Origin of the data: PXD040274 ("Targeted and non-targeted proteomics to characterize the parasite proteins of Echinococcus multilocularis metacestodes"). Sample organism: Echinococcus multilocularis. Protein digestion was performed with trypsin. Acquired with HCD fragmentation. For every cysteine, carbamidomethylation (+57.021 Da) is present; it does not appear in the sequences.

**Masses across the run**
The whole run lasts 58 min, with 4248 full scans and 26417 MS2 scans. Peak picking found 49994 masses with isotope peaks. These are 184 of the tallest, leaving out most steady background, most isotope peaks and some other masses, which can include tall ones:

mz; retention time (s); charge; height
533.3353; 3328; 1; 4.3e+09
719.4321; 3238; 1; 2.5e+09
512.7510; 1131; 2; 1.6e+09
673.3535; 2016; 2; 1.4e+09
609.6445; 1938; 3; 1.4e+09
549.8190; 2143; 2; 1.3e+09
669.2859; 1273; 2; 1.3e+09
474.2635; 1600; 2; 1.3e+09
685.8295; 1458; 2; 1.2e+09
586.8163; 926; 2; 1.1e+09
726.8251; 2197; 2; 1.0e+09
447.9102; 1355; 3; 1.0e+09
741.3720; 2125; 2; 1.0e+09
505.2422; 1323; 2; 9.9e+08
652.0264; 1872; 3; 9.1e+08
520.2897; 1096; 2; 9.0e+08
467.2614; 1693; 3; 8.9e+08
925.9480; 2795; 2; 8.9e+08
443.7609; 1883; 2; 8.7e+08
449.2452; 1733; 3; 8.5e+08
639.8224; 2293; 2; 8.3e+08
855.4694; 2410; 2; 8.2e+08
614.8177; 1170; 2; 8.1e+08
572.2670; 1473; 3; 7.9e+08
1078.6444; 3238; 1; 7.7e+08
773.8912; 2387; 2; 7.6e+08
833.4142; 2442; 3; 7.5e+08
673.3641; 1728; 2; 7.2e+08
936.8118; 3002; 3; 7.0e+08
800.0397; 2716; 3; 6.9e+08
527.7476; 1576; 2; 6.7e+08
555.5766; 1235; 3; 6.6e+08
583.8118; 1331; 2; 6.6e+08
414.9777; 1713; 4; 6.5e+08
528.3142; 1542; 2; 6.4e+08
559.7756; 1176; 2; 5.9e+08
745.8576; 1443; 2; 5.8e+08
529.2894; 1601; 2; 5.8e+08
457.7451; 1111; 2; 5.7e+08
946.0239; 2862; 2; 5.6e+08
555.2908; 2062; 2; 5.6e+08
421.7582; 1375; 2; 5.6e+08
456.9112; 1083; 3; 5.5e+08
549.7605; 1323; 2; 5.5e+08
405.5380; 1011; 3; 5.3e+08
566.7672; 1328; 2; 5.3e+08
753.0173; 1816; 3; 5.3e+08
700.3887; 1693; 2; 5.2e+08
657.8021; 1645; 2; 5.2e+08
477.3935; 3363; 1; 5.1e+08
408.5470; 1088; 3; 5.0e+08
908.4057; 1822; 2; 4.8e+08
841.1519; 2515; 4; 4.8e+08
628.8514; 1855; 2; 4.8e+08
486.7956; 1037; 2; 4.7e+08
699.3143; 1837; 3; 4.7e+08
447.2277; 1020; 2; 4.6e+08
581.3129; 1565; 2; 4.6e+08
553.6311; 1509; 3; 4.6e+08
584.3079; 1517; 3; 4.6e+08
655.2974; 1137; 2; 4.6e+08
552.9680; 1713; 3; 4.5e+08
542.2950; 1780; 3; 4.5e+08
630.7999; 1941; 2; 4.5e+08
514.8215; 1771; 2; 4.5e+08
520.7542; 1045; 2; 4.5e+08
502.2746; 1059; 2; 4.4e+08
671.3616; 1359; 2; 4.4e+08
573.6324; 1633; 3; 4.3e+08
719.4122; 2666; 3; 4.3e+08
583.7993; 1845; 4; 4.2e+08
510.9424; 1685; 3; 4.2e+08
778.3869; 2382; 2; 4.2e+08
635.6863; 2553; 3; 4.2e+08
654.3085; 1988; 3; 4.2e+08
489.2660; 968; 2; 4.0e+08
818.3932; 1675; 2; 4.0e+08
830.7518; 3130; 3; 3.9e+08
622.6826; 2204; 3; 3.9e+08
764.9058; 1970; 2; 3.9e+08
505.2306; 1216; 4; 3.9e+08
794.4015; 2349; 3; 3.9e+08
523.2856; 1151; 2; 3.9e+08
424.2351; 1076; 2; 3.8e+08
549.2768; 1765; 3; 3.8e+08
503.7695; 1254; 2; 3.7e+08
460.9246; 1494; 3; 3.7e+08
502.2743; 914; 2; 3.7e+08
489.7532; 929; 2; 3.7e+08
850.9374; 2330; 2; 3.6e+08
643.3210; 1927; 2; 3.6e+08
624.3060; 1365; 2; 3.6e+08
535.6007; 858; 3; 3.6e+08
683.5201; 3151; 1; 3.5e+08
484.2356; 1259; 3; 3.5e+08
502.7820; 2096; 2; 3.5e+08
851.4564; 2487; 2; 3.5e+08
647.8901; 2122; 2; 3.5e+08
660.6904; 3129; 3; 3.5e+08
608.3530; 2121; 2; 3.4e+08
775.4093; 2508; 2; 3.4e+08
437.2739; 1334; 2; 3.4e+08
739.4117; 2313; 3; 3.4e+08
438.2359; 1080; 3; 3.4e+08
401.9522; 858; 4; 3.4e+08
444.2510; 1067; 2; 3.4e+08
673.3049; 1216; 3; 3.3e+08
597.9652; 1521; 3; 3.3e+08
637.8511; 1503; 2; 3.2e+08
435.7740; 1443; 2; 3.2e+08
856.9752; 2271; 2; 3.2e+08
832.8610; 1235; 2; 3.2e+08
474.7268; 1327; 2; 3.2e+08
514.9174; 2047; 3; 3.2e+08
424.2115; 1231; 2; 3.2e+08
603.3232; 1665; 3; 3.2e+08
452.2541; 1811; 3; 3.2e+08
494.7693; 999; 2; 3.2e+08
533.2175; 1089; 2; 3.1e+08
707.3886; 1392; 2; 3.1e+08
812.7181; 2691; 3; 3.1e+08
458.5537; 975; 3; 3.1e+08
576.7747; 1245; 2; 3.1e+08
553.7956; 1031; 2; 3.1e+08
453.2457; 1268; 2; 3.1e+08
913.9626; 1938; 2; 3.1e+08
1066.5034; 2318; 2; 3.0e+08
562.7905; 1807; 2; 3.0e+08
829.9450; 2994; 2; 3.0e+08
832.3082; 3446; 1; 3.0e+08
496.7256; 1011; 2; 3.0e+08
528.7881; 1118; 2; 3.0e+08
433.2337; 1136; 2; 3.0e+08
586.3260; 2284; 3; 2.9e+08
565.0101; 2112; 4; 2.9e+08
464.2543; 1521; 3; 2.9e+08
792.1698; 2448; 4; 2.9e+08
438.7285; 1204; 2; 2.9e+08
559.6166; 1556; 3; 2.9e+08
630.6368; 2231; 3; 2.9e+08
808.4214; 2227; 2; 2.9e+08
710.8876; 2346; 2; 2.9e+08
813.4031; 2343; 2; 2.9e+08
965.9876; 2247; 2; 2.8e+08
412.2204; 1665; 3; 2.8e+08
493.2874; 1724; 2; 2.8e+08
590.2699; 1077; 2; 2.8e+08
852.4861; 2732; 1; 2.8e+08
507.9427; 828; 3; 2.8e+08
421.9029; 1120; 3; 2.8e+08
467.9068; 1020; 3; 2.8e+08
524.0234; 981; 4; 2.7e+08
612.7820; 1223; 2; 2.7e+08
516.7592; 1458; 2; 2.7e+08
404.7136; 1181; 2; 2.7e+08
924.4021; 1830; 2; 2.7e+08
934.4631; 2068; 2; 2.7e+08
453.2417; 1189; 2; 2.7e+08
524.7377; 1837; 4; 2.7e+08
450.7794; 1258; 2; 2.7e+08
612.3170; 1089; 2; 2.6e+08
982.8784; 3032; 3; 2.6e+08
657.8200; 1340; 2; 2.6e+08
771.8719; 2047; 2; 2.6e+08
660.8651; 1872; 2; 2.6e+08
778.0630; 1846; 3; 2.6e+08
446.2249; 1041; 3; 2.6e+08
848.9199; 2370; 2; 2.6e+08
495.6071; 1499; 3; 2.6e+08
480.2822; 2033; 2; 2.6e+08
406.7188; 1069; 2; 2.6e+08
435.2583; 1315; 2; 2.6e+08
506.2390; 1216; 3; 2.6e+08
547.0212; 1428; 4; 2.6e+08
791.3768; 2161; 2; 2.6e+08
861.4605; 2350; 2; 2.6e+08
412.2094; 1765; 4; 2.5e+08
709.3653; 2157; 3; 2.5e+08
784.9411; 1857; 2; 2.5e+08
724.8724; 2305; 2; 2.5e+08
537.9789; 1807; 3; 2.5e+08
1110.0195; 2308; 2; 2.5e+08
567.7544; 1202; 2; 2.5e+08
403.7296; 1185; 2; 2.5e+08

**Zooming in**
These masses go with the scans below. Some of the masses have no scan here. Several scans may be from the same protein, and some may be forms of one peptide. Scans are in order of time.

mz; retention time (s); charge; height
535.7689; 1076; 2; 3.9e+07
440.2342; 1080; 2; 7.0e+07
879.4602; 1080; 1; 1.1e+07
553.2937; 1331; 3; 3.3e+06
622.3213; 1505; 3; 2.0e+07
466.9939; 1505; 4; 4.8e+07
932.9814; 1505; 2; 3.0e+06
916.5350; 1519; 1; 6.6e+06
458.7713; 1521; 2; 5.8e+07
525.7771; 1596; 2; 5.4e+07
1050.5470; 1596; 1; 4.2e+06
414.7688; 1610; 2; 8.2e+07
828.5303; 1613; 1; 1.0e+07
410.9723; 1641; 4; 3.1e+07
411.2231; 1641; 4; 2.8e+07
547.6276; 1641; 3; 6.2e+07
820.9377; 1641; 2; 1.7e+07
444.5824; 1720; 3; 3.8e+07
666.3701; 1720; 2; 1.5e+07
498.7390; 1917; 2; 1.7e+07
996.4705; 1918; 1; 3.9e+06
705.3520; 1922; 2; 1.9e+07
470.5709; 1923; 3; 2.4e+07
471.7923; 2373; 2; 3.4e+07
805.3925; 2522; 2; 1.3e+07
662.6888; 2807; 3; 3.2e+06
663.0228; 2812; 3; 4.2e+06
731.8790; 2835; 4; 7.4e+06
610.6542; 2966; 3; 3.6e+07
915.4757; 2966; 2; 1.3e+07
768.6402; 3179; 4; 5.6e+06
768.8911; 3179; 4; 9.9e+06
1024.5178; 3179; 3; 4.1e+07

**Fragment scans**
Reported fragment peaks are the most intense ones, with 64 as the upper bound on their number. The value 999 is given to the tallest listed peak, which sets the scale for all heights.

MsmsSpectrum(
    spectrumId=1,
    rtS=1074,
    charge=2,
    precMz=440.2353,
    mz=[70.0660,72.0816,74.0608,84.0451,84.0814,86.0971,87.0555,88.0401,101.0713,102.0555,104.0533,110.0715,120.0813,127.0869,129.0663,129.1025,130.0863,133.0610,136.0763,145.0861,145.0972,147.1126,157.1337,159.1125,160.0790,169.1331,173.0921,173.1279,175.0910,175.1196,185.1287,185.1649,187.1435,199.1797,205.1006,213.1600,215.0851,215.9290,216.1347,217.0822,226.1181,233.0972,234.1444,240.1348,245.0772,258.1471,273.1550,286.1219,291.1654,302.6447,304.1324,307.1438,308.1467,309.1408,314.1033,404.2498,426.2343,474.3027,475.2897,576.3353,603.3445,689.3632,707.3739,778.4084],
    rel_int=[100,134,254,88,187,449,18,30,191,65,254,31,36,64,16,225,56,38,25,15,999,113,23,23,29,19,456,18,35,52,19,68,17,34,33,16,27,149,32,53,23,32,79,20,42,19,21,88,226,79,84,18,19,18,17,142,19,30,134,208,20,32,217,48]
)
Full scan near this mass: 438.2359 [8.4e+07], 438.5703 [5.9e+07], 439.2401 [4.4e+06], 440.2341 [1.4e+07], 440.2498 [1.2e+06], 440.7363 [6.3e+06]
Plausible peptides: {"TAMTALGSK": "confident"}
Protein: T-complex protein 1 subunit epsilon (EmuJ_000717700, A0A068Y534)
Assignments: y1 (147.1126); y2 (234.1444); y3 (291.1654); y4 (404.2498); y5 (475.2897); y6 (576.3353); y7 (707.3739); y8 (778.4084); b2 (173.0921); b3 (304.1324); y1-H2O (129.1025); y1-NH3 (130.0863); y2-H2O (216.1347); y3-H2O (273.1550); y7-H2O (689.3632); b3-H2O (286.1219); a1 (74.0608); a2 (145.0972); int AL-CO (157.1337); int AL (185.1287); int MT-CO (205.1006); int MT-H2O (215.0851); int MT (233.0972); imm K-NH3 (84.0814); imm L/I (86.0971); imm M (104.0533)

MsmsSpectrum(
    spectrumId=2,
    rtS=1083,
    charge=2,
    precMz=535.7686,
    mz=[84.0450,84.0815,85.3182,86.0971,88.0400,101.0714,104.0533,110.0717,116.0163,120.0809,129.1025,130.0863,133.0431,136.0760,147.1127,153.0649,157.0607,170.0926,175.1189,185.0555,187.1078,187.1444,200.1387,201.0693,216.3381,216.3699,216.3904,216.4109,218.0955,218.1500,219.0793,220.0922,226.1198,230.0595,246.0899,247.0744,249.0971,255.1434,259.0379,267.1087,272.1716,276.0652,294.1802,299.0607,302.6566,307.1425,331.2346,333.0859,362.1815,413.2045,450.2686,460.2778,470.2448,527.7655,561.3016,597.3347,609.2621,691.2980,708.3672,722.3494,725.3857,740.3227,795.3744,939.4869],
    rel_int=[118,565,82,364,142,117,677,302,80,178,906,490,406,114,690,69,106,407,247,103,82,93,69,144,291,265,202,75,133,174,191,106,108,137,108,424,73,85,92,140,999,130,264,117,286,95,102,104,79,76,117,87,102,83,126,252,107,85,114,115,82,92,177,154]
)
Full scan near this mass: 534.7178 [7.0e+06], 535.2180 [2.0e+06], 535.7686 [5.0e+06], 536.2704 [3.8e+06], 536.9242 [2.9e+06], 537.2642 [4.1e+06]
Plausible peptides: {"MDVQHEIAK": "confident"}
Protein: T-complex protein 1 subunit epsilon (EmuJ_000717700, A0A068Y534)
Assignments: y1 (147.1127); y2 (218.1500); y3 (331.2346); y4 (460.2778); y5 (597.3347); y6 (725.3857); y8 (939.4869); y8++ (470.2448); b2 (247.0744); y1-H2O (129.1025); y1-NH3 (130.0863); y2-H2O (200.1387); y6-NH3 (708.3672); a2 (219.0793); imm E-H2O (84.0450); imm K-NH3 (84.0815); imm L/I (86.0971); imm D (88.0400); imm Q (101.0714); imm M (104.0533); imm H (110.0717)

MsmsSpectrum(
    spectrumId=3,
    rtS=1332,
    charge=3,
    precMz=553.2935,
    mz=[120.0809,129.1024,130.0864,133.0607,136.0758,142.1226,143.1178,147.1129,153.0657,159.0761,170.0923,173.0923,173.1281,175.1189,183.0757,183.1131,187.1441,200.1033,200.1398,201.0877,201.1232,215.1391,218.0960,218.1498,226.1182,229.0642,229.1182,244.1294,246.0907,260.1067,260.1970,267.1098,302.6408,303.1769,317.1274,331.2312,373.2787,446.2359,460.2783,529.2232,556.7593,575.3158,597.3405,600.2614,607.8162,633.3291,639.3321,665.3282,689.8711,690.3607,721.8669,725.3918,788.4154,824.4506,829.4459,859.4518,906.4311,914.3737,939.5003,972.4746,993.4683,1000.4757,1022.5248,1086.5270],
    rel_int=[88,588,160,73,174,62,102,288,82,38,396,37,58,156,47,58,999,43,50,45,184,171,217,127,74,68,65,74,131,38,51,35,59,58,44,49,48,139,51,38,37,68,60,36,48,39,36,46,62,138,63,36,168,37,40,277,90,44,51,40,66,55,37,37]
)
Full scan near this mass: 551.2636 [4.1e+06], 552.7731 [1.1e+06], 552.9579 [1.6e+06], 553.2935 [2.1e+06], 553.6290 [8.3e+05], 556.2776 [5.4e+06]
Plausible peptides: {"TILDKM(+15.99)DVQHEIAK picked at isotope +1": "confident"}
Protein: T-complex protein 1 subunit epsilon (EmuJ_000717700, A0A068Y534)
Assignments: y1 (147.1129); y2 (218.1498); y3 (331.2312); y4 (460.2783); y5 (597.3405); y6 (725.3918); y7 (824.4506); y8 (939.5003); y9 (1086.5270); y10++ (607.8162); y11++ (665.3282); y12++ (721.8669); b2 (215.1391); y1-H2O (129.1024); y1-NH3 (130.0864); y2-H2O (200.1398); y2-NH3 (201.1232); y9-CH4SO (1022.5248); y11-CH4SO++ (633.3291); y12-CH4SO++ (689.8711); a2 (187.1441)

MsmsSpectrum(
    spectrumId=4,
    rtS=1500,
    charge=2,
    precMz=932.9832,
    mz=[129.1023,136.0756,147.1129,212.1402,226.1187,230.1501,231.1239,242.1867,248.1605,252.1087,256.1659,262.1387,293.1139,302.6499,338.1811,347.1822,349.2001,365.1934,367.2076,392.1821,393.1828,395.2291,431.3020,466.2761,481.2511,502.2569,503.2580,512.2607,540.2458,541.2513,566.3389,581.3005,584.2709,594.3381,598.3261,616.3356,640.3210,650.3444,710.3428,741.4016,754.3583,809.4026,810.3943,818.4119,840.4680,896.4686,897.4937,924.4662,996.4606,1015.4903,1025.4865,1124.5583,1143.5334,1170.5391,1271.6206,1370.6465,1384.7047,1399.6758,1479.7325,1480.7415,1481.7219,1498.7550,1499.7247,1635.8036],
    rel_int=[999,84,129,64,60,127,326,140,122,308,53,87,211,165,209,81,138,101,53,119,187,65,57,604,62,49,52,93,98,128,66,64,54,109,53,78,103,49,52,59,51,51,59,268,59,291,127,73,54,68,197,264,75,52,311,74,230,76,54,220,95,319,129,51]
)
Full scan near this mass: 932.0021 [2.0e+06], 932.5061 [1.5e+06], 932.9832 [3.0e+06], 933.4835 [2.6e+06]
Plausible peptides: {"TKHNLFVESVEDYRK": "confident"}
Protein: T-complex protein 1 subunit epsilon (EmuJ_000717700, A0A068Y534)
Assignments: y1 (147.1129); y3 (466.2761); y4 (581.3005); y5 (710.3428); y6 (809.4026); y8 (1025.4865); y9 (1124.5583); y10 (1271.6206); y11 (1384.7047); y12 (1498.7550); y13 (1635.8036); y13++ (818.4119); b2 (230.1501); b3 (367.2076); b4 (481.2511); b5 (594.3381); b6 (741.4016); b7 (840.4680); b12 (1399.6758); y1-H2O (129.1023); y12-H2O (1480.7415); y12-NH3 (1481.7219); b2-H2O (212.1402); b3-H2O (349.2001); a5 (566.3389); prec-NH3++ (924.4662); int HN (252.1087); int HNL (365.1934); int HNLF (512.2607); imm Y (136.0756)

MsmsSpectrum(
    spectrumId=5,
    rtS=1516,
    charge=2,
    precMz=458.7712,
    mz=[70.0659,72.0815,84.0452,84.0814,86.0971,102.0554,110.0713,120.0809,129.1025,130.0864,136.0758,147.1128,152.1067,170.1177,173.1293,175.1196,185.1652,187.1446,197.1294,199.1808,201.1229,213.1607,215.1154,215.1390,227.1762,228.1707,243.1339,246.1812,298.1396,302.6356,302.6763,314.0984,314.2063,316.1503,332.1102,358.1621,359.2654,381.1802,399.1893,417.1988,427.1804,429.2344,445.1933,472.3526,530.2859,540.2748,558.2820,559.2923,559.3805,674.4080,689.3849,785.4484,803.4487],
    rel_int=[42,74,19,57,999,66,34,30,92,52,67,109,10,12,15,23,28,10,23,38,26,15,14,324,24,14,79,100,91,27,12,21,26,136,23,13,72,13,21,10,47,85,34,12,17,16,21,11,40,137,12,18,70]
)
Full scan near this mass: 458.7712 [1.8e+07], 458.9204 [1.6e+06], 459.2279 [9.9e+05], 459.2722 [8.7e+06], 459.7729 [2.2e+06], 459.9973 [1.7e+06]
Plausible peptides: {"LEDSILVK": "confident"}
Protein: T-complex protein 1 subunit epsilon (EmuJ_000717700, A0A068Y534)
Assignments: y1 (147.1128); y2 (246.1812); y3 (359.2654); y4 (472.3526); y5 (559.3805); y6 (674.4080); y7 (803.4487); b2 (243.1339); b3 (358.1621); b4 (445.1933); b5 (558.2820); y1-H2O (129.1025); y1-NH3 (130.0864); y2-H2O (228.1707); b4-H2O (427.1804); a2 (215.1390); a4 (417.1988); a5 (530.2859); int SI-CO (173.1293); int LV-CO (185.1652); int IL-CO (199.1808); int SI (201.1229); int LV (213.1607); int IL (227.1762); int DSI-H2O (298.1396); int EDS-H2O (314.0984); int SIL (314.2063); int DSI (316.1503); int EDS (332.1102); int DSIL (429.2344); imm V (72.0815); imm E-H2O (84.0452); imm K-NH3 (84.0814); imm L/I (86.0971); imm E (102.0554)

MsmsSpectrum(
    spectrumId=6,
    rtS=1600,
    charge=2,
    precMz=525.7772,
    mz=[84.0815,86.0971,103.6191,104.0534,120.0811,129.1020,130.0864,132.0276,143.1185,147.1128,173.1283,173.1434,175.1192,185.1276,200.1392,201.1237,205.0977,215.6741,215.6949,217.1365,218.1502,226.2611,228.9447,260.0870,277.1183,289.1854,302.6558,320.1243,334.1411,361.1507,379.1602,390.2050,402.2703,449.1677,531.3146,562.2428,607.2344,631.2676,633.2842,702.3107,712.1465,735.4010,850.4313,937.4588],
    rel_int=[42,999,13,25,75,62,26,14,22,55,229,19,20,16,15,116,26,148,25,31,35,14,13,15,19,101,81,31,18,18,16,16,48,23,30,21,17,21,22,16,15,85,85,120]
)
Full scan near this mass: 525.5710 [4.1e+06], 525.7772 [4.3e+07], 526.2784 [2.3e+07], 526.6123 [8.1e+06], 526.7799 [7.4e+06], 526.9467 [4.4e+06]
Plausible peptides: {"ISDGFELAAK": "confident"}
Protein: T-complex protein 1 subunit epsilon (EmuJ_000717700, A0A068Y534)
Assignments: y1 (147.1128); y2 (218.1502); y3 (289.1854); y4 (402.2703); y5 (531.3146); y7 (735.4010); y8 (850.4313); y9 (937.4588); b2 (201.1237); y1-H2O (129.1020); y1-NH3 (130.0864); y2-H2O (200.1392); b6-H2O (631.2676); a2 (173.1283); int LA (185.1276); int GF (205.0977); int SDG (260.0870); int FE (277.1183); int DGF (320.1243); int GFE (334.1411); int FEL (390.2050); int DGFE (449.1677); imm K-NH3 (84.0815); imm L/I (86.0971); imm F (120.0811)

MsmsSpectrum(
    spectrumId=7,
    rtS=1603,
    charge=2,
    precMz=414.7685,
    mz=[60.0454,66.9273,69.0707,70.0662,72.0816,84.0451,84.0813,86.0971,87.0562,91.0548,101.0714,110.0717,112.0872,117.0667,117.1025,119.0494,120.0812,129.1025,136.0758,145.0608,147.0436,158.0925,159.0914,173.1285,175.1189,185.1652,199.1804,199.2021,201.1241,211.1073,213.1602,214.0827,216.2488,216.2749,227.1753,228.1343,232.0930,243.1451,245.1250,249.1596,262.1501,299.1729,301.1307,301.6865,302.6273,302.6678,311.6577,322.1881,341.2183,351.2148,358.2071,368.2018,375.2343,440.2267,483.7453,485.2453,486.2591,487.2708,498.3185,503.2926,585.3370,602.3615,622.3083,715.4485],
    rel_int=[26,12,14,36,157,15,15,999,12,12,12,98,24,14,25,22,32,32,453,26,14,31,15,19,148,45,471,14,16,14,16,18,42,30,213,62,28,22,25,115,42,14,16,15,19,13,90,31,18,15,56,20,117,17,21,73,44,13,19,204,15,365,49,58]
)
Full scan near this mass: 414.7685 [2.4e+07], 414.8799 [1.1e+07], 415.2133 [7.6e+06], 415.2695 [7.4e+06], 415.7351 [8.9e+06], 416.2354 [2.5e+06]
Plausible peptides: {"LLVQLSR": "confident"}
Protein: T-complex protein 1 subunit epsilon (EmuJ_000717700, A0A068Y534)
Assignments: y1 (175.1189); y2 (262.1501); y3 (375.2343); y4 (503.2926); y5 (602.3615); y5++ (301.6865); y6 (715.4485); b2 (227.1753); y1-NH3 (158.0925); y2-NH3 (245.1250); y3-NH3 (358.2071); y4-H2O++ (243.1451); y5-NH3 (585.3370); a2 (199.1804); int LS-CO (173.1285); int LV-CO (185.1652); int LS (201.1241); int LV (213.1602); int VQ (228.1343); int LVQ (341.2183); imm S (60.0454); imm V (72.0816); imm Q-NH3 (84.0451); imm L/I (86.0971); imm Q (101.0714); imm R-NH3 (112.0872)

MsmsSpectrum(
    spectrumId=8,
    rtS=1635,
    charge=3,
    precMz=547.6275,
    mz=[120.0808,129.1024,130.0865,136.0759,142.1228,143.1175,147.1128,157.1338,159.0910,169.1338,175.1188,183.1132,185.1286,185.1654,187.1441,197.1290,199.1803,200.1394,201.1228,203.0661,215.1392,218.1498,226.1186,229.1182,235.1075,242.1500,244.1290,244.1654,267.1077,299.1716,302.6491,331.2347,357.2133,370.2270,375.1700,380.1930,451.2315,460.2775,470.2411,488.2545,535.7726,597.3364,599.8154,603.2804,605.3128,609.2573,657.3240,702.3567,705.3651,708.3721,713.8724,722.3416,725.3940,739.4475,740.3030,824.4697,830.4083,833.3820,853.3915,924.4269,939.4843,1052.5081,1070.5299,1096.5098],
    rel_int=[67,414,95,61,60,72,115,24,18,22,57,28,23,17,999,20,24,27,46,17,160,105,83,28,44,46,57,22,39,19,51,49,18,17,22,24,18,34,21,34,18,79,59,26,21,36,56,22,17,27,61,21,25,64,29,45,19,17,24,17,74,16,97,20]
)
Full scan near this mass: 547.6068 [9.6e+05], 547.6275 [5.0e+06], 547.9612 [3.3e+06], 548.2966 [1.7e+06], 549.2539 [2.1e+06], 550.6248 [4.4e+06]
Against scan 2, this peptide measures about 570.34 Da heavier. Recurring here: that scan's y1, y2, y3, y4, y5, y6 and y8.
Plausible peptides: {"TILDKMDVQHEIAK": "confident"}
Protein: T-complex protein 1 subunit epsilon (EmuJ_000717700, A0A068Y534)
Assignments: y1 (147.1128); y2 (218.1498); y3 (331.2347); y4 (460.2775); y5 (597.3364); y5++ (299.1716); y6 (725.3940); y7 (824.4697); y8 (939.4843); y9 (1070.5299); y9++ (535.7726); y10++ (599.8154); y11++ (657.3240); y12++ (713.8724); b2 (215.1392); y1-H2O (129.1024); y1-NH3 (130.0865); y2-H2O (200.1394); y2-NH3 (201.1228); y6-NH3 (708.3721); y12-NH3++ (705.3651); b2-H2O (197.1290); a2 (187.1441); int IA-CO (157.1338); int IA (185.1286); int LD (229.1182); int DK (244.1290); int HE (267.1077); int LDK (357.2133); int DKM (375.1700); int HEI (380.1930); int HEIA (451.2315); int LDKM (488.2545)

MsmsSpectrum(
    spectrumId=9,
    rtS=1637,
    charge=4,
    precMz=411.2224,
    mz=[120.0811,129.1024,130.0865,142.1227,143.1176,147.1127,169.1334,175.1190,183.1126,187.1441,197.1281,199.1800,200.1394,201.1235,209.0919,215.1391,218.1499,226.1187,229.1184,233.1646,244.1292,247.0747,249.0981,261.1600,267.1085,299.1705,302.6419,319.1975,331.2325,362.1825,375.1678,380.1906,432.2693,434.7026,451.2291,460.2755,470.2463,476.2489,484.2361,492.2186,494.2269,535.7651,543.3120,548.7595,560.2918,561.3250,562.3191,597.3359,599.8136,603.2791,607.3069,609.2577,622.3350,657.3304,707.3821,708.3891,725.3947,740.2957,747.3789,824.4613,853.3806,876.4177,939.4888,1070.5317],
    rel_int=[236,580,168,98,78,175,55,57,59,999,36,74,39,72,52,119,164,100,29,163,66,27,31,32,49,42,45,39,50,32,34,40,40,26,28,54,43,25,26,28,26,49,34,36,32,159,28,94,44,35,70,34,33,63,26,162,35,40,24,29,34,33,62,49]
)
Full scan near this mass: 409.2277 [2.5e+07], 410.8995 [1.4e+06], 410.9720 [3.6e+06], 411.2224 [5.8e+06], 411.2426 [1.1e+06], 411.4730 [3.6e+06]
Plausible peptides: {"TILDKMDVQHEIAK picked at isotope +1": "confident"}
Protein: T-complex protein 1 subunit epsilon (EmuJ_000717700, A0A068Y534)
Assignments: y1 (147.1127); y2 (218.1499); y3 (331.2325); y4 (460.2755); y5 (597.3359); y5++ (299.1705); y6 (725.3947); y7 (824.4613); y8 (939.4888); y8++ (470.2463); y9 (1070.5317); y9++ (535.7651); y10++ (599.8136); y11++ (657.3304); y12+++ (476.2489); b2 (215.1391); y1-H2O (129.1024); y1-NH3 (130.0865); y2-H2O (200.1394); y2-NH3 (201.1235); y6-H2O (707.3821); b2-H2O (197.1281); a2 (187.1441); int LD (229.1184); int DK (244.1292); int MD (247.0747); int HE-H2O (249.0981); int HE (267.1085); int HEI-H2O (362.1825); int DKM (375.1678); int HEI (380.1906); int HEIA (451.2291); y6-H2O 13C (708.3891)

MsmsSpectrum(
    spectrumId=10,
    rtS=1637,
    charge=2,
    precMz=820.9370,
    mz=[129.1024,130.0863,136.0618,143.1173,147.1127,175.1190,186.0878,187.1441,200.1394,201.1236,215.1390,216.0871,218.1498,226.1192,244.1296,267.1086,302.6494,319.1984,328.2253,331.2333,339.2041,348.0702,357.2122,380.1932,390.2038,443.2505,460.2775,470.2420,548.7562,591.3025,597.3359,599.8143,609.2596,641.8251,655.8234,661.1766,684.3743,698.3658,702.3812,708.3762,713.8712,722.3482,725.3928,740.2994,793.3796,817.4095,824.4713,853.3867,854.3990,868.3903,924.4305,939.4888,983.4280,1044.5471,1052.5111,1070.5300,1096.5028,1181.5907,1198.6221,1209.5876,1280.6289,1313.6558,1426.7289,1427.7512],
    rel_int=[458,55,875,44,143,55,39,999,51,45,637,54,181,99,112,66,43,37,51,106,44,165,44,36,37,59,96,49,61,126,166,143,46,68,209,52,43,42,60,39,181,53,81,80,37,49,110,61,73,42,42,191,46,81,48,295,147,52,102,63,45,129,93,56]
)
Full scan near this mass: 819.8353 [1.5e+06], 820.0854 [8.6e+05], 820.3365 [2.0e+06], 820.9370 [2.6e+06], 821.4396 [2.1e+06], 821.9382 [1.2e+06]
Same neutral mass as scan 8, in a different charge state and at about the same time. The peaks in common include that scan's y4, y5, y6, y7, y8, y9, y10++ and y12++.
Plausible peptides: {"TILDKMDVQHEIAK": "confident"}
Protein: T-complex protein 1 subunit epsilon (EmuJ_000717700, A0A068Y534)
Assignments: y1 (147.1127); y2 (218.1498); y3 (331.2333); y4 (460.2775); y5 (597.3359); y6 (725.3928); y7 (824.4713); y8 (939.4888); y8++ (470.2420); y9 (1070.5300); y10 (1198.6221); y10++ (599.8143); y11 (1313.6558); y12 (1426.7289); y12++ (713.8712); b2 (215.1390); b3 (328.2253); b4 (443.2505); b6 (702.3812); b7 (817.4095); b9 (1044.5471); b10 (1181.5907); b10++ (591.3025); b11++ (655.8234); y1-H2O (129.1024); y1-NH3 (130.0863); y2-H2O (200.1394); y2-NH3 (201.1236); y9-H2O (1052.5111); b6-H2O (684.3743); a2 (187.1441); int DK (244.1296); int HE (267.1086); int LDK (357.2122); int HEI (380.1932)

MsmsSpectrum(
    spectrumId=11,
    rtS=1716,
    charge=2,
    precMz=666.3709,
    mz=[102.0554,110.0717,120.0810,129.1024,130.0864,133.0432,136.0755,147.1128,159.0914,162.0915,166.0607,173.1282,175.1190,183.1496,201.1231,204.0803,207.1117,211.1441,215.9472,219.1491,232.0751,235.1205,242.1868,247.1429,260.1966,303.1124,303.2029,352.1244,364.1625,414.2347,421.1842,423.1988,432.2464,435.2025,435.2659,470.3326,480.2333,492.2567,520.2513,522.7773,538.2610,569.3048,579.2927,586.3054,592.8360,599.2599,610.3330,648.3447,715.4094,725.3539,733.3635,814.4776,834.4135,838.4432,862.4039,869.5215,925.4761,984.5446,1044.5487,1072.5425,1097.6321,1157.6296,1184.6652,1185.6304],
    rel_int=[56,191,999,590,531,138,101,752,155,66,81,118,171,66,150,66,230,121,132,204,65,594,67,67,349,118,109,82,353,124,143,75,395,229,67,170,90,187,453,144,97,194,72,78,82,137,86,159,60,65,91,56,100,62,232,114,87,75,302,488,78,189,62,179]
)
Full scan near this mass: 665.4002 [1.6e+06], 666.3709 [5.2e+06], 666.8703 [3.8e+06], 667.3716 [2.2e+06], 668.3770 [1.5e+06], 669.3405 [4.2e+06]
Plausible peptides: {"FSLDNREPLIK": "confident"}
Protein: T-complex protein 1 subunit epsilon (EmuJ_000717700, A0A068Y534)
Assignments: y1 (147.1128); y2 (260.1966); y4 (470.3326); y7 (869.5215); y7++ (435.2659); y8 (984.5446); y9 (1097.6321); y10 (1184.6652); y10++ (592.8360); b6 (733.3635); b7 (862.4039); b8++ (480.2333); b9 (1072.5425); b10 (1185.6304); y1-H2O (129.1024); y1-NH3 (130.0864); y2-H2O (242.1868); a2 (207.1117); a7 (834.4135); a9 (1044.5487); a10 (1157.6296); imm E (102.0554); imm F (120.0810)

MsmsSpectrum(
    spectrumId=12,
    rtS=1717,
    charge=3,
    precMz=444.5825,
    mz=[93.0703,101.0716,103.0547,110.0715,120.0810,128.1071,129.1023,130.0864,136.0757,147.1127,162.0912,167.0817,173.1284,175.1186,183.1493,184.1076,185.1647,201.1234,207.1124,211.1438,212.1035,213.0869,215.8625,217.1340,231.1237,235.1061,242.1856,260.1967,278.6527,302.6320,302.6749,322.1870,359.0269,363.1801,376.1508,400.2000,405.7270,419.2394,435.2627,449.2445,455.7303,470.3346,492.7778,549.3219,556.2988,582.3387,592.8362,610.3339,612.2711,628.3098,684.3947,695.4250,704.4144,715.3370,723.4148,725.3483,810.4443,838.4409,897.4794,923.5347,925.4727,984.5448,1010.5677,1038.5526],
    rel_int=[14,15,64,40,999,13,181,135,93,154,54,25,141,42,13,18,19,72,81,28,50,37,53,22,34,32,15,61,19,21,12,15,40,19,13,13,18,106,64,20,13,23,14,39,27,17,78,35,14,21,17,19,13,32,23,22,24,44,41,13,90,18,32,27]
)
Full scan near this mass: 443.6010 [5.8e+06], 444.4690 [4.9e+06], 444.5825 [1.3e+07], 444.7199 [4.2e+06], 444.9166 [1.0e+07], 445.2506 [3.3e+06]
The same neutral mass as scan 11, in a different charge state and at about the same time. The peaks in common include scan 11's y1, y2, y4, y7++, y8 and y10++.
Plausible peptides: {"FSLDNREPLIK": "confident"}
Protein: T-complex protein 1 subunit epsilon (EmuJ_000717700, A0A068Y534)
Assignments: y1 (147.1127); y2 (260.1967); y4 (470.3346); y7++ (435.2627); y8 (984.5448); y8++ (492.7778); y9++ (549.3219); y10++ (592.8362); b2 (235.1061); y1-H2O (129.1023); y1-NH3 (130.0864); y2-H2O (242.1856); a2 (207.1124); int SL-CO (173.1284); int PL-CO (183.1493); int SL (201.1234); int PL (211.1438); imm F (120.0810)

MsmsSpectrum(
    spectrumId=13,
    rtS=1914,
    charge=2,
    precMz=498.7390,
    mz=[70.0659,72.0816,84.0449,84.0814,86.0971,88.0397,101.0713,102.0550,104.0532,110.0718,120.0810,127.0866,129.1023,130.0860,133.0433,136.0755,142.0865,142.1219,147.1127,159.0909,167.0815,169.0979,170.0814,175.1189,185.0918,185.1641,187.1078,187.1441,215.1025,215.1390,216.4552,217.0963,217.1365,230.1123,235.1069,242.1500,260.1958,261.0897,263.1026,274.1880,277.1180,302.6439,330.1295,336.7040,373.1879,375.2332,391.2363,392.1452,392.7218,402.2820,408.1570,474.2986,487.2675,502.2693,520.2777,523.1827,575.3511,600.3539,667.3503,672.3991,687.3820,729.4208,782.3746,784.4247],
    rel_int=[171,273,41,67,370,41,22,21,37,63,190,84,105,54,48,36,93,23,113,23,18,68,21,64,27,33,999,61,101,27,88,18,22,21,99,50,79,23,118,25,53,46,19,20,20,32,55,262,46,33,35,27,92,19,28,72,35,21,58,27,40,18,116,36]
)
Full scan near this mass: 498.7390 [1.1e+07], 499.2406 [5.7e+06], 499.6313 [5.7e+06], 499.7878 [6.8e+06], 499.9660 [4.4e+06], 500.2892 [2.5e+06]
Plausible peptides: {"DVDFEMIK": "confident"}
Protein: T-complex protein 1 subunit epsilon (EmuJ_000717700, A0A068Y534)
Assignments: y1 (147.1127); y2 (260.1958); y3 (391.2363); y4 (520.2777); y5 (667.3503); y6 (782.3746); b2 (215.1025); b3 (330.1295); y1-H2O (129.1023); y1-NH3 (130.0860); y4-H2O (502.2693); a1 (88.0397); a2 (187.1078); int DF-CO (235.1069); int EM (261.0897); int DF (263.1026); int FE (277.1180); int DFE (392.1452); int FEM (408.1570); int DFEM (523.1827); imm V (72.0816); imm E-H2O (84.0449); imm K-NH3 (84.0814); imm L/I (86.0971); imm E (102.0550); imm M (104.0532); imm F (120.0810)

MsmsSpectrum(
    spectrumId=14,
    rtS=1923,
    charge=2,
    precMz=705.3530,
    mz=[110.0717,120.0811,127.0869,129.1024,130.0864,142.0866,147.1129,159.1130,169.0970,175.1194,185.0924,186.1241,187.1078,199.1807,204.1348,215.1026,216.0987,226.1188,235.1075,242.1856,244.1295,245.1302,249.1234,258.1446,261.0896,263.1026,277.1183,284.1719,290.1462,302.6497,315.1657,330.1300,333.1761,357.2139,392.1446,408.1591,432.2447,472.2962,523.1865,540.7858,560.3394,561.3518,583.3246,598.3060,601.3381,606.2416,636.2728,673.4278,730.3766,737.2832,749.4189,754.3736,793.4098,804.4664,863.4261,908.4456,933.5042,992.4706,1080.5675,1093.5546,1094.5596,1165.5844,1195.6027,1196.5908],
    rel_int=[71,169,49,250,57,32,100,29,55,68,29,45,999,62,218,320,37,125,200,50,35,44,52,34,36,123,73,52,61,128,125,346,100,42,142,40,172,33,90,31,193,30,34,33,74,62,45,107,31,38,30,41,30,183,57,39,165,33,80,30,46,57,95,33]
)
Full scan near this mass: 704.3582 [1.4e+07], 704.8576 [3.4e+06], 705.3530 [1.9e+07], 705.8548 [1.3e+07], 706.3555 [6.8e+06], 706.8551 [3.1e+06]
Relative to scan 13, this peptide measures about 413.23 Da heavier. Recurring here: that scan's b2, b3 and y1. Moved by the same mass: scan 13's y2 to 673.4278 (y6 here), y3 to 804.4664 (y7 here), y4 to 933.5042 (y8 here), y5 to 1080.5675 (y9 here), y6 to 1195.6027 (y10 here).
Plausible peptides: {"DVDFEMIKVEGK": "confident"}
Protein: T-complex protein 1 subunit epsilon (EmuJ_000717700, A0A068Y534)
Assignments: y1 (147.1129); y2 (204.1348); y3 (333.1761); y4 (432.2447); y5 (560.3394); y6 (673.4278); y7 (804.4664); y8 (933.5042); y9 (1080.5675); y9++ (540.7858); y10 (1195.6027); y10++ (598.3060); b2 (215.1026); b3 (330.1300); b5 (606.2416); b6 (737.2832); y1-H2O (129.1024); y1-NH3 (130.0864); y2-H2O (186.1241); y3-H2O (315.1657); a2 (187.1078); int DF-CO (235.1075); int IK (242.1856); int MI (245.1302); int FE-CO (249.1234); int EM (261.0896); int DF (263.1026); int FE (277.1183); int KVE (357.2139); int DFE (392.1446); int FEM (408.1591); int MIKV (472.2962); int DFEM (523.1865); imm F (120.0811)

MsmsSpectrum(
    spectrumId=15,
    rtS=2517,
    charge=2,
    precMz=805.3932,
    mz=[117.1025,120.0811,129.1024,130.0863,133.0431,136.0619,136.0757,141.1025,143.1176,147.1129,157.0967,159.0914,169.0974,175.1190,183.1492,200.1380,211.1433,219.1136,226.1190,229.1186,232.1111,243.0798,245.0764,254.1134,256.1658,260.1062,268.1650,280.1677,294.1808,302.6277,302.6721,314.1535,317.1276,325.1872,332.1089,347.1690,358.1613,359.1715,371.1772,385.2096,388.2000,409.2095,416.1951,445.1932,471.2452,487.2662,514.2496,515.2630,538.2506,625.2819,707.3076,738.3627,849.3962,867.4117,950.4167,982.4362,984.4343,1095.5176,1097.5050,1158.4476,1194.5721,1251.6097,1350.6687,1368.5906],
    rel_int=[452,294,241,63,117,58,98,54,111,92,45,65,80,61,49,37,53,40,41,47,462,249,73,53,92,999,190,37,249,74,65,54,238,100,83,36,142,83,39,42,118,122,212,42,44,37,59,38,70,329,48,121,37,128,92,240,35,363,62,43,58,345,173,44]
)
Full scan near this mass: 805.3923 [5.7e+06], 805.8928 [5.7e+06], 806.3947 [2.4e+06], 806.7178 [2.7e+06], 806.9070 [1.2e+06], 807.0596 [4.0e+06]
Plausible peptides: {"VCVGVLDEISEDFK": "confident"}
Protein: T-complex protein 1 subunit epsilon (EmuJ_000717700, A0A068Y534)
Assignments: y1 (147.1129); y2 (294.1808); y3 (409.2095); y4 (538.2506); y5 (625.2819); y6 (738.3627); y7 (867.4117); y8 (982.4362); y9 (1095.5176); y11 (1251.6097); y12 (1350.6687); b2 (260.1062); b3 (359.1715); b4 (416.1951); b5 (515.2630); y1-H2O (129.1024); y1-NH3 (130.0863); y7-H2O (849.3962); a2 (232.1111); a4 (388.2000); a5 (487.2662); int VG (157.0967); int LD (229.1186); int DE (245.0764); int VGV (256.1658); int CVG (317.1276); int SED (332.1089); int LDE (358.1613); int GVLD (385.2096); int DEIS (445.1932); int LDEI (471.2452); imm F (120.0811); imm C(cam) (133.0431)

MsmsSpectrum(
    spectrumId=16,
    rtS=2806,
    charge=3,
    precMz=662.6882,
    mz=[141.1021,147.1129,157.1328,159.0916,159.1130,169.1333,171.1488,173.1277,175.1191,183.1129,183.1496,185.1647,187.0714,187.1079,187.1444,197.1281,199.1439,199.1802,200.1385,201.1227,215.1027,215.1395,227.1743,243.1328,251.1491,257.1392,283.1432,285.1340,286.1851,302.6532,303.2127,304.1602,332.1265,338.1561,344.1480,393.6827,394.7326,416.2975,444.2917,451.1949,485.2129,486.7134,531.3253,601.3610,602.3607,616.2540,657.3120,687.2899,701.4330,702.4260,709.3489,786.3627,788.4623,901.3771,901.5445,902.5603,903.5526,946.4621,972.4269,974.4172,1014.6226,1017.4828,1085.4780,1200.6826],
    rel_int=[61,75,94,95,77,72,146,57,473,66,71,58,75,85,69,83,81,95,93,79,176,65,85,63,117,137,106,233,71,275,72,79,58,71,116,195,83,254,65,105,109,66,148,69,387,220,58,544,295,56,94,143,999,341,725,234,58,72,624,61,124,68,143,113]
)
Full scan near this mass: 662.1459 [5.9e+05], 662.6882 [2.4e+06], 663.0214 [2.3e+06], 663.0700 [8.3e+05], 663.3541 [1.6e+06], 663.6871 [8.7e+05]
Plausible peptides: {"HFAEMAVDAILSVADIKR": "confident"}
Protein: T-complex protein 1 subunit epsilon (EmuJ_000717700, A0A068Y534)
Assignments: y1 (175.1191); y2 (303.2127); y3 (416.2975); y4 (531.3253); y5 (602.3607); y6 (701.4330); y7 (788.4623); y7++ (394.7326); y8 (901.5445); y9 (1014.6226); y11 (1200.6826); b2 (285.1340); b4 (485.2129); b5 (616.2540); b6 (687.2899); b6++ (344.1480); b7 (786.3627); b7++ (393.6827); b8 (901.3771); b8++ (451.1949); b9 (972.4269); b9++ (486.7134); y2-NH3 (286.1851); y3-NH3++ (200.1385); b3-H2O (338.1561); a2 (257.1392); int SV-CO (159.1130); int LS-CO (173.1277); int LS-H2O (183.1129); int DA (187.0714); int SV (187.1079); int IL-CO (199.1802); int LS (201.1227); int VD (215.1027); int IL (227.1743); int AEM (332.1265)

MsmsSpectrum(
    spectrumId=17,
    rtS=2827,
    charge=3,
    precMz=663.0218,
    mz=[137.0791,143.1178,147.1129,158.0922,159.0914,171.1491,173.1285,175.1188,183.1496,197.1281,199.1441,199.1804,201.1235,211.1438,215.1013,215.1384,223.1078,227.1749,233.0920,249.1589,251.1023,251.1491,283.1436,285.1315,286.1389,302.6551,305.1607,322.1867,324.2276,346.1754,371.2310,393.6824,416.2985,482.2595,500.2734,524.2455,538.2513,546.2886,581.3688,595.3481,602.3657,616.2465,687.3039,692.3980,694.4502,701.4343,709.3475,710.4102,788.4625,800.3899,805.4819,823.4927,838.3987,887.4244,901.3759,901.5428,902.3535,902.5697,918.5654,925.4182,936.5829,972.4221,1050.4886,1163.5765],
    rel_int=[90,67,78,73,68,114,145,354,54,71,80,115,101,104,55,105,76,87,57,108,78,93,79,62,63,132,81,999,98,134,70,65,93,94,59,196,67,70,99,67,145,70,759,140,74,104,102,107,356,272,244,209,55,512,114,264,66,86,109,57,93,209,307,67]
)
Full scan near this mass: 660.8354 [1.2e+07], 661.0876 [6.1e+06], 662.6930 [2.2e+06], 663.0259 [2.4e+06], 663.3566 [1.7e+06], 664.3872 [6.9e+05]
Plausible peptides: {"HFAEMAVDAILSVADIKR picked at isotope +1": "confident"}
Protein: T-complex protein 1 subunit epsilon (EmuJ_000717700, A0A068Y534)
Assignments: y1 (175.1188); y3 (416.2985); y5 (602.3657); y6 (701.4343); y7 (788.4625); y8 (901.5428); b2 (285.1315); b5 (616.2465); b6 (687.3039); b7++ (393.6824); b8 (901.3759); b9 (972.4221); y1-NH3 (158.0922); int AVD (286.1389)
Probably mixed in: ELKEPLLLYSLYSDFR/3 at m/z 662.69, with y2 (322.1867); b3 (371.2310); b4 (500.2734); y4 (524.2455); b6 (710.4102); y6 (800.3899); b7 (823.4927); y7 (887.4244); y8 (1050.4886); y9 (1163.5765)

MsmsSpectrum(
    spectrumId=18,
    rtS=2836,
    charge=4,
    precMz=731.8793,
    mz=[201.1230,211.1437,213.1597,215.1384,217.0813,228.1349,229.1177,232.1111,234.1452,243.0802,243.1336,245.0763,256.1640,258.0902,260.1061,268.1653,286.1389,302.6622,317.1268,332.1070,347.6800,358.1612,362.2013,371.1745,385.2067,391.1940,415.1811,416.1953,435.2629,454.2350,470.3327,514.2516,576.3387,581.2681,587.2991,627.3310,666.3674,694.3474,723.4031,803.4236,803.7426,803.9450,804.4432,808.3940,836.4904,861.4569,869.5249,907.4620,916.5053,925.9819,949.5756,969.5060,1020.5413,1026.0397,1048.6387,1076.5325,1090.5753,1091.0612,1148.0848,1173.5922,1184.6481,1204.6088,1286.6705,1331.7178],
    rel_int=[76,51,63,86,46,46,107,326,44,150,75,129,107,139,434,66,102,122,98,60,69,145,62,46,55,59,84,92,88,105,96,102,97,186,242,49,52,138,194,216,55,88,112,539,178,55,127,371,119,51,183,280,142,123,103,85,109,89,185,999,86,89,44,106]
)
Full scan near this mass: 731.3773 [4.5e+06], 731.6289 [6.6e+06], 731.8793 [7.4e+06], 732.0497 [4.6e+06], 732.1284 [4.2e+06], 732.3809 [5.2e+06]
Plausible peptides: {"VCVGVLDEISEDFKFSLDNREPLIK picked at isotope +2": "confident"}
Protein: T-complex protein 1 subunit epsilon (EmuJ_000717700, A0A068Y534)
Assignments: y4 (470.3327); y7 (869.5249); y7++ (435.2629); y10 (1184.6481); y11 (1331.7178); y11++ (666.3674); y13++ (803.9450); y14++ (861.4569); y15++ (925.9819); y16++ (969.5060); y17++ (1026.0397); y18++ (1090.5753); y19++ (1148.0848); y20++ (1204.6088); y20+++ (803.4236); b2 (260.1061); b4 (416.1953); a2 (232.1111); int VGV (256.1640); int CVG (317.1268); int SED (332.1070); int LDE (358.1612); int GVLD (385.2067); int DFK (391.1940); y13++ 13C (804.4432)

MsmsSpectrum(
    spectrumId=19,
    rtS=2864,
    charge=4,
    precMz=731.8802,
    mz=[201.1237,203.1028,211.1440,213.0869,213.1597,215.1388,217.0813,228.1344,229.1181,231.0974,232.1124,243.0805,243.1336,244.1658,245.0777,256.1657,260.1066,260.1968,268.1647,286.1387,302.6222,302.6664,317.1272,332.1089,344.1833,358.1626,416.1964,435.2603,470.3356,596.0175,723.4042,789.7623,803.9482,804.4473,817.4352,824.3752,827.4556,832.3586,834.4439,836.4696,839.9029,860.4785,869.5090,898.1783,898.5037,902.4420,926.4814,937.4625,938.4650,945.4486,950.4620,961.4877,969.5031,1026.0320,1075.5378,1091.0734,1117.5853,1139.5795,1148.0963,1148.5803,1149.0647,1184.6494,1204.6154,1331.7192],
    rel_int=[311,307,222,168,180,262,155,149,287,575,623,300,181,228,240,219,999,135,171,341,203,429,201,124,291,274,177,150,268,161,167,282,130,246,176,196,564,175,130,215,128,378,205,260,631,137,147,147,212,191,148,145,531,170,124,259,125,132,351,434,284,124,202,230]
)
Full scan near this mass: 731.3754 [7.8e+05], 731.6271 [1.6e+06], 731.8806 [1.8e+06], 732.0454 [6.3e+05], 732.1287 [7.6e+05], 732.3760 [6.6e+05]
Plausible peptides: {"VCVGVLDEISEDFKFSLDNREPLIK picked at isotope +2": "confident"}
Protein: T-complex protein 1 subunit epsilon (EmuJ_000717700, A0A068Y534)
Assignments: y2 (260.1968); y4 (470.3356); y7 (869.5090); y7++ (435.2603); y10 (1184.6494); y11 (1331.7192); y13++ (803.9482); y16++ (969.5031); y17++ (1026.0320); y19++ (1148.0963); y20++ (1204.6154); b2 (260.1066); b4 (416.1964); y19-NH3++ (1139.5795); a2 (232.1124); int VGV (256.1657); int CVG (317.1272); int SED (332.1089); int LDE (358.1626); y13++ 13C (804.4473)

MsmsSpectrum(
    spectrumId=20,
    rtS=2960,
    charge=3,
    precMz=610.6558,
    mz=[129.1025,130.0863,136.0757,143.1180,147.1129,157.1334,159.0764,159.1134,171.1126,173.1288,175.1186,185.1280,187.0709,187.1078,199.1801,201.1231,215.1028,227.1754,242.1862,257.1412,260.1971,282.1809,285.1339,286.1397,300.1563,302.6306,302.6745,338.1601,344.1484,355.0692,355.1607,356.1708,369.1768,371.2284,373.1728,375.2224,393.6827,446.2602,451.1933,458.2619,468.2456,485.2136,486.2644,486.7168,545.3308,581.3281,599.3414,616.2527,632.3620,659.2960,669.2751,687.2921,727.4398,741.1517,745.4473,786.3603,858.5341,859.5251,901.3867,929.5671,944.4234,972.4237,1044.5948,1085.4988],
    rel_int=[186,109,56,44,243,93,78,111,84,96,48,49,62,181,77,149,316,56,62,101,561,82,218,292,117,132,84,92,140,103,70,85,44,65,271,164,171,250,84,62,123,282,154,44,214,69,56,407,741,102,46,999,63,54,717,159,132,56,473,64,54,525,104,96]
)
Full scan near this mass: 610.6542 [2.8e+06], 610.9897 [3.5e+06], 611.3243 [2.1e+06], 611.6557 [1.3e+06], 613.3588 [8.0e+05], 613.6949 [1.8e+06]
Against scan 16, this peptide measures about 156.10 Da lighter. Shared peaks include that scan's b6, b6++, b7, b7++, b8, b8++, b9 and b9++. Shifted by that mass: scan 16's y2 to 147.1129 (y1 here), y3 to 260.1971 (y2 here), y4 to 375.2224 (y3 here), y5 to 446.2602 (y4 here), y6 to 545.3308 (y5 here).
Plausible peptides: {"HFAEMAVDAILSVADIK": "confident"}
Protein: T-complex protein 1 subunit epsilon (EmuJ_000717700, A0A068Y534)
Assignments: y1 (147.1129); y2 (260.1971); y3 (375.2224); y4 (446.2602); y5 (545.3308); y6 (632.3620); y7 (745.4473); y8 (858.5341); y9 (929.5671); y10 (1044.5948); b2 (285.1339); b3 (356.1708); b4 (485.2136); b5 (616.2527); b6 (687.2921); b6++ (344.1484); b7 (786.3603); b7++ (393.6827); b8 (901.3867); b8++ (451.1933); b9 (972.4237); b9++ (486.7168); b10 (1085.4988); y1-H2O (129.1025); y1-NH3 (130.0863); y2-H2O (242.1862); y7-H2O (727.4398); y12-NH3++ (599.3414); b3-H2O (338.1601); b6-H2O (669.2751); a2 (257.1412); a6 (659.2960); a9 (944.4234); int AV-CO (143.1180); int AI-CO (157.1334); int DA-CO (159.0764); int SV-CO (159.1134); int AV (171.1126); int LS-CO (173.1288); int AI (185.1280); int DA (187.0709); int SV (187.1078); int IL-CO (199.1801); int LS (201.1231); int VD (215.1028); int IL (227.1754); int AVD (286.1397); int DAI (300.1563); int LSVA (371.2284); int SVAD (373.1728)

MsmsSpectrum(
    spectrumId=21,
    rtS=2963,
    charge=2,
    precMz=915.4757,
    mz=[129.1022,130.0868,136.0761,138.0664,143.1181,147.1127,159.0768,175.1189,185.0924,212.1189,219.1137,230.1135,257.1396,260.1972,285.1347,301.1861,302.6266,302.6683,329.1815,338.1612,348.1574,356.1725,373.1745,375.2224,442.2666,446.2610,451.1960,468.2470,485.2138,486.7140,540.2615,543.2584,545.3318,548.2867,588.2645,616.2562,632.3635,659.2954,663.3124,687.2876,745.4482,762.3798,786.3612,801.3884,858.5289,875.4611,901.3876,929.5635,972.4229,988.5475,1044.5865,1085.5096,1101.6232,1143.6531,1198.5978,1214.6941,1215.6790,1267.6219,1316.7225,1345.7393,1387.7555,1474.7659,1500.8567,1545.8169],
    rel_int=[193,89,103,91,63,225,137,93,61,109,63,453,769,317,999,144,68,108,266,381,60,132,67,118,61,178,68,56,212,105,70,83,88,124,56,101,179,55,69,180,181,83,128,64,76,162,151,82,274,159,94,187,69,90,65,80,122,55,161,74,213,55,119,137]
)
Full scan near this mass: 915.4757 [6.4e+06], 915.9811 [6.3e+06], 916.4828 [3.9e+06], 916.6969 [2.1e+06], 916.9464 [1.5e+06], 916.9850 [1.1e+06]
The same neutral mass as scan 20, at another charge and at about the same time. Recurring here: scan 20's y3, y4, y5, y6, y7, y8, y9 and y10.
Plausible peptides: {"HFAEMAVDAILSVADIK": "confident"}
Protein: T-complex protein 1 subunit epsilon (EmuJ_000717700, A0A068Y534)
Assignments: y1 (147.1127); y2 (260.1972); y3 (375.2224); y4 (446.2610); y5 (545.3318); y6 (632.3635); y7 (745.4482); y8 (858.5289); y9 (929.5635); y10 (1044.5865); y11 (1143.6531); y12 (1214.6941); y13 (1345.7393); y14 (1474.7659); y15 (1545.8169); b2 (285.1347); b3 (356.1725); b4 (485.2138); b5 (616.2562); b6 (687.2876); b7 (786.3612); b8 (901.3876); b8++ (451.1960); b9 (972.4229); b9++ (486.7140); b10 (1085.5096); b10++ (543.2584); b11 (1198.5978); y1-H2O (129.1022); y1-NH3 (130.0868); b3-H2O (338.1612); b12-H2O (1267.6219); a2 (257.1396); a6 (659.2954); int FA (219.1137); int FAE (348.1574); int SVAD (373.1745)

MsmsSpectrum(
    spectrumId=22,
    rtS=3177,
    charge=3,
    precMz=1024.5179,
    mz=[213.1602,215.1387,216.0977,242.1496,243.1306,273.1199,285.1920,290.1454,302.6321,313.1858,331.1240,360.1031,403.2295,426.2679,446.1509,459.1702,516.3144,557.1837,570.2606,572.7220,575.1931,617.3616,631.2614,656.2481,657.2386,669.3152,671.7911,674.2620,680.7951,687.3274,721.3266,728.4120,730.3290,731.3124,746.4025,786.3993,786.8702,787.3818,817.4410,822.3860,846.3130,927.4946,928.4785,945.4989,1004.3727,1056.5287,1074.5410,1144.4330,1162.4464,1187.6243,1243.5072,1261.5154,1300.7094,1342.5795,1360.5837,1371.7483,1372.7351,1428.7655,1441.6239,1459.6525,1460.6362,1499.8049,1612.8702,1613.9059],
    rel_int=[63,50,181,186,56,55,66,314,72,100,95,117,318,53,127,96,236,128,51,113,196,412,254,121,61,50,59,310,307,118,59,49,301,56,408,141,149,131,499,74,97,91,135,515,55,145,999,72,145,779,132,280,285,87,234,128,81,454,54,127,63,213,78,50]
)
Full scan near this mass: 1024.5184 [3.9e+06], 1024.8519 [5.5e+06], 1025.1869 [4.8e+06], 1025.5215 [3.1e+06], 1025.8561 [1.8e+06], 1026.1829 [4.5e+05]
Plausible peptides: {"SQDDEVGDGTTGVVVLAGALLEQAETLLDR": "confident"}
Protein: T-complex protein 1 subunit epsilon (EmuJ_000717700, A0A068Y534)
Assignments: y2 (290.1454); y3 (403.2295); y4 (516.3144); y5 (617.3616); y6 (746.4025); y7 (817.4410); y8 (945.4989); y9 (1074.5410); y10 (1187.6243); y11 (1300.7094); y12 (1371.7483); y13 (1428.7655); y14 (1499.8049); b2 (216.0977); b3 (331.1240); b4 (446.1509); b5 (575.1931); b6 (674.2620); b8 (846.3130); b10 (1004.3727); b12 (1162.4464); b13 (1261.5154); b14 (1360.5837); b15 (1459.6525); y2-NH3 (273.1199); y8-H2O (927.4946); y8-NH3 (928.4785); y9-H2O (1056.5287); b5-H2O (557.1837); b6-H2O (656.2481); b6-NH3 (657.2386); b12-H2O (1144.4330); b13-H2O (1243.5072); b14-H2O (1342.5795); int VL (213.1602); int TL (215.1387); int LAG (242.1496); int LAGA (313.1858); int DDE (360.1031); int DDEV (459.1702)

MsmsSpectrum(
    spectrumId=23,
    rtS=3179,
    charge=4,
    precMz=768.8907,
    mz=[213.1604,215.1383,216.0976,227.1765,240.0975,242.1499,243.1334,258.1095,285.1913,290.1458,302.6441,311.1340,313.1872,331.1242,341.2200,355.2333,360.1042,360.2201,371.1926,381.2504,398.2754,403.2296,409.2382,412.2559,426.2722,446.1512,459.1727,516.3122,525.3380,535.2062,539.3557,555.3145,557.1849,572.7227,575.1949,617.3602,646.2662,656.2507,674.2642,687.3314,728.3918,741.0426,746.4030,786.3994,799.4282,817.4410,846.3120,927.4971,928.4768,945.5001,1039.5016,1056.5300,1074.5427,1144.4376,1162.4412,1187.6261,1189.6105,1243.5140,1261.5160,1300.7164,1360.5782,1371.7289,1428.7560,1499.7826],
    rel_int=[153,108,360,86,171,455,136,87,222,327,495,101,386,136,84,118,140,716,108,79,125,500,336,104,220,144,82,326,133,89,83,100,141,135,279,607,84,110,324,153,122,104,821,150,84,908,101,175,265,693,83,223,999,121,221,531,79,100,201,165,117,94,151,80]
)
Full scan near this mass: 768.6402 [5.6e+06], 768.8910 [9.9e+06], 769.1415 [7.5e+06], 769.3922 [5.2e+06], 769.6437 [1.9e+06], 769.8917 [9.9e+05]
Plausible peptides: {"SQDDEVGDGTTGVVVLAGALLEQAETLLDR picked at isotope +1": "confident"}
Protein: T-complex protein 1 subunit epsilon (EmuJ_000717700, A0A068Y534)
Assignments: y2 (290.1458); y3 (403.2296); y4 (516.3122); y5 (617.3602); y6 (746.4030); y7 (817.4410); y8 (945.5001); y9 (1074.5427); y10 (1187.6261); y11 (1300.7164); y13 (1428.7560); b2 (216.0976); b3 (331.1242); b4 (446.1512); b5 (575.1949); b6 (674.2642); b8 (846.3120); b12 (1162.4412); b13 (1261.5160); b14 (1360.5782); y6-H2O (728.3918); y7-H2O (799.4282); y8-H2O (927.4971); y8-NH3 (928.4768); y9-H2O (1056.5300); b5-H2O (557.1849); b6-H2O (656.2507); b12-H2O (1144.4376); b13-H2O (1243.5140); a6 (646.2662); int VL (213.1604); int TL (215.1383); int LL (227.1765); int EQ-H2O (240.0975); int LAG (242.1499); int LE (243.1334); int EQ (258.1095); int LAGA (313.1872); int VLAG (341.2200); int GVVV (355.2333); int DDE (360.1042); int LEQ (371.1926); int DDEV (459.1727)

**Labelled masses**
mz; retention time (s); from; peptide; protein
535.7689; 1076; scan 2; MDVQHEIAK; T-complex protein 1 subunit epsilon (A0A068Y534)
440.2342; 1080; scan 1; TAMTALGSK; T-complex protein 1 subunit epsilon (A0A068Y534)
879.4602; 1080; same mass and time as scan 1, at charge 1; TAMTALGSK; T-complex protein 1 subunit epsilon (A0A068Y534)
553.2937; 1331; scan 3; TILDKM(+15.99)DVQHEIAK picked at isotope +1; T-complex protein 1 subunit epsilon (A0A068Y534)
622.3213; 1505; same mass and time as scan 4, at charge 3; TKHNLFVESVEDYRK; T-complex protein 1 subunit epsilon (A0A068Y534)
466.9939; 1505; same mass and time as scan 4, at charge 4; TKHNLFVESVEDYRK; T-complex protein 1 subunit epsilon (A0A068Y534)
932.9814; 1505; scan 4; TKHNLFVESVEDYRK; T-complex protein 1 subunit epsilon (A0A068Y534)
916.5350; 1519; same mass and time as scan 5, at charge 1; LEDSILVK; T-complex protein 1 subunit epsilon (A0A068Y534)
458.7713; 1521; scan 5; LEDSILVK; T-complex protein 1 subunit epsilon (A0A068Y534)
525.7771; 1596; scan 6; ISDGFELAAK; T-complex protein 1 subunit epsilon (A0A068Y534)
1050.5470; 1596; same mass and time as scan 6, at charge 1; ISDGFELAAK; T-complex protein 1 subunit epsilon (A0A068Y534)
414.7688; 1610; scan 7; LLVQLSR; T-complex protein 1 subunit epsilon (A0A068Y534)
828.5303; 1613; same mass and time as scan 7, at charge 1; LLVQLSR; T-complex protein 1 subunit epsilon (A0A068Y534)
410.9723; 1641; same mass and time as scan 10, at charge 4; TILDKMDVQHEIAK; T-complex protein 1 subunit epsilon (A0A068Y534)
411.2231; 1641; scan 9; TILDKMDVQHEIAK picked at isotope +1; T-complex protein 1 subunit epsilon (A0A068Y534)
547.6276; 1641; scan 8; TILDKMDVQHEIAK; T-complex protein 1 subunit epsilon (A0A068Y534)
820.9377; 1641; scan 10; TILDKMDVQHEIAK; T-complex protein 1 subunit epsilon (A0A068Y534)
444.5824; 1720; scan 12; FSLDNREPLIK; T-complex protein 1 subunit epsilon (A0A068Y534)
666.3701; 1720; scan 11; FSLDNREPLIK; T-complex protein 1 subunit epsilon (A0A068Y534)
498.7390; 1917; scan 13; DVDFEMIK; T-complex protein 1 subunit epsilon (A0A068Y534)
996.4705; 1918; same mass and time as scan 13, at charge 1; DVDFEMIK; T-complex protein 1 subunit epsilon (A0A068Y534)
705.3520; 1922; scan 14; DVDFEMIKVEGK; T-complex protein 1 subunit epsilon (A0A068Y534)
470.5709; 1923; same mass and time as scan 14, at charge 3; DVDFEMIKVEGK; T-complex protein 1 subunit epsilon (A0A068Y534)
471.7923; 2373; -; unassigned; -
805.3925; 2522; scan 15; VCVGVLDEISEDFK; T-complex protein 1 subunit epsilon (A0A068Y534)
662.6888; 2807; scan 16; HFAEMAVDAILSVADIKR; T-complex protein 1 subunit epsilon (A0A068Y534)
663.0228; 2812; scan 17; HFAEMAVDAILSVADIKR picked at isotope +1; T-complex protein 1 subunit epsilon (A0A068Y534)
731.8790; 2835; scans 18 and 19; VCVGVLDEISEDFKFSLDNREPLIK picked at isotope +2; T-complex protein 1 subunit epsilon (A0A068Y534)
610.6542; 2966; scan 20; HFAEMAVDAILSVADIK; T-complex protein 1 subunit epsilon (A0A068Y534)
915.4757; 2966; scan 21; HFAEMAVDAILSVADIK; T-complex protein 1 subunit epsilon (A0A068Y534)
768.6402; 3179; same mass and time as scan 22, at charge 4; SQDDEVGDGTTGVVVLAGALLEQAETLLDR; T-complex protein 1 subunit epsilon (A0A068Y534)
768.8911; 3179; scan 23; SQDDEVGDGTTGVVVLAGALLEQAETLLDR picked at isotope +1; T-complex protein 1 subunit epsilon (A0A068Y534)
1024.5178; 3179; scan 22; SQDDEVGDGTTGVVVLAGALLEQAETLLDR; T-complex protein 1 subunit epsilon (A0A068Y534)

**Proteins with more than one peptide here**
- Scans 1, 2, 3, 4, 5, 6, 7, 8, 9, 10, 11, 12, 13, 14, 15, 16, 17, 18, 19, 20, 21, 22 and 23: 15 peptides of T-complex protein 1 subunit epsilon (EmuJ_000717700, A0A068Y534). These scans cover residues 79-129, 136-179, 187-204, 206-217, 222-229 and 265-279 of its 543 residues.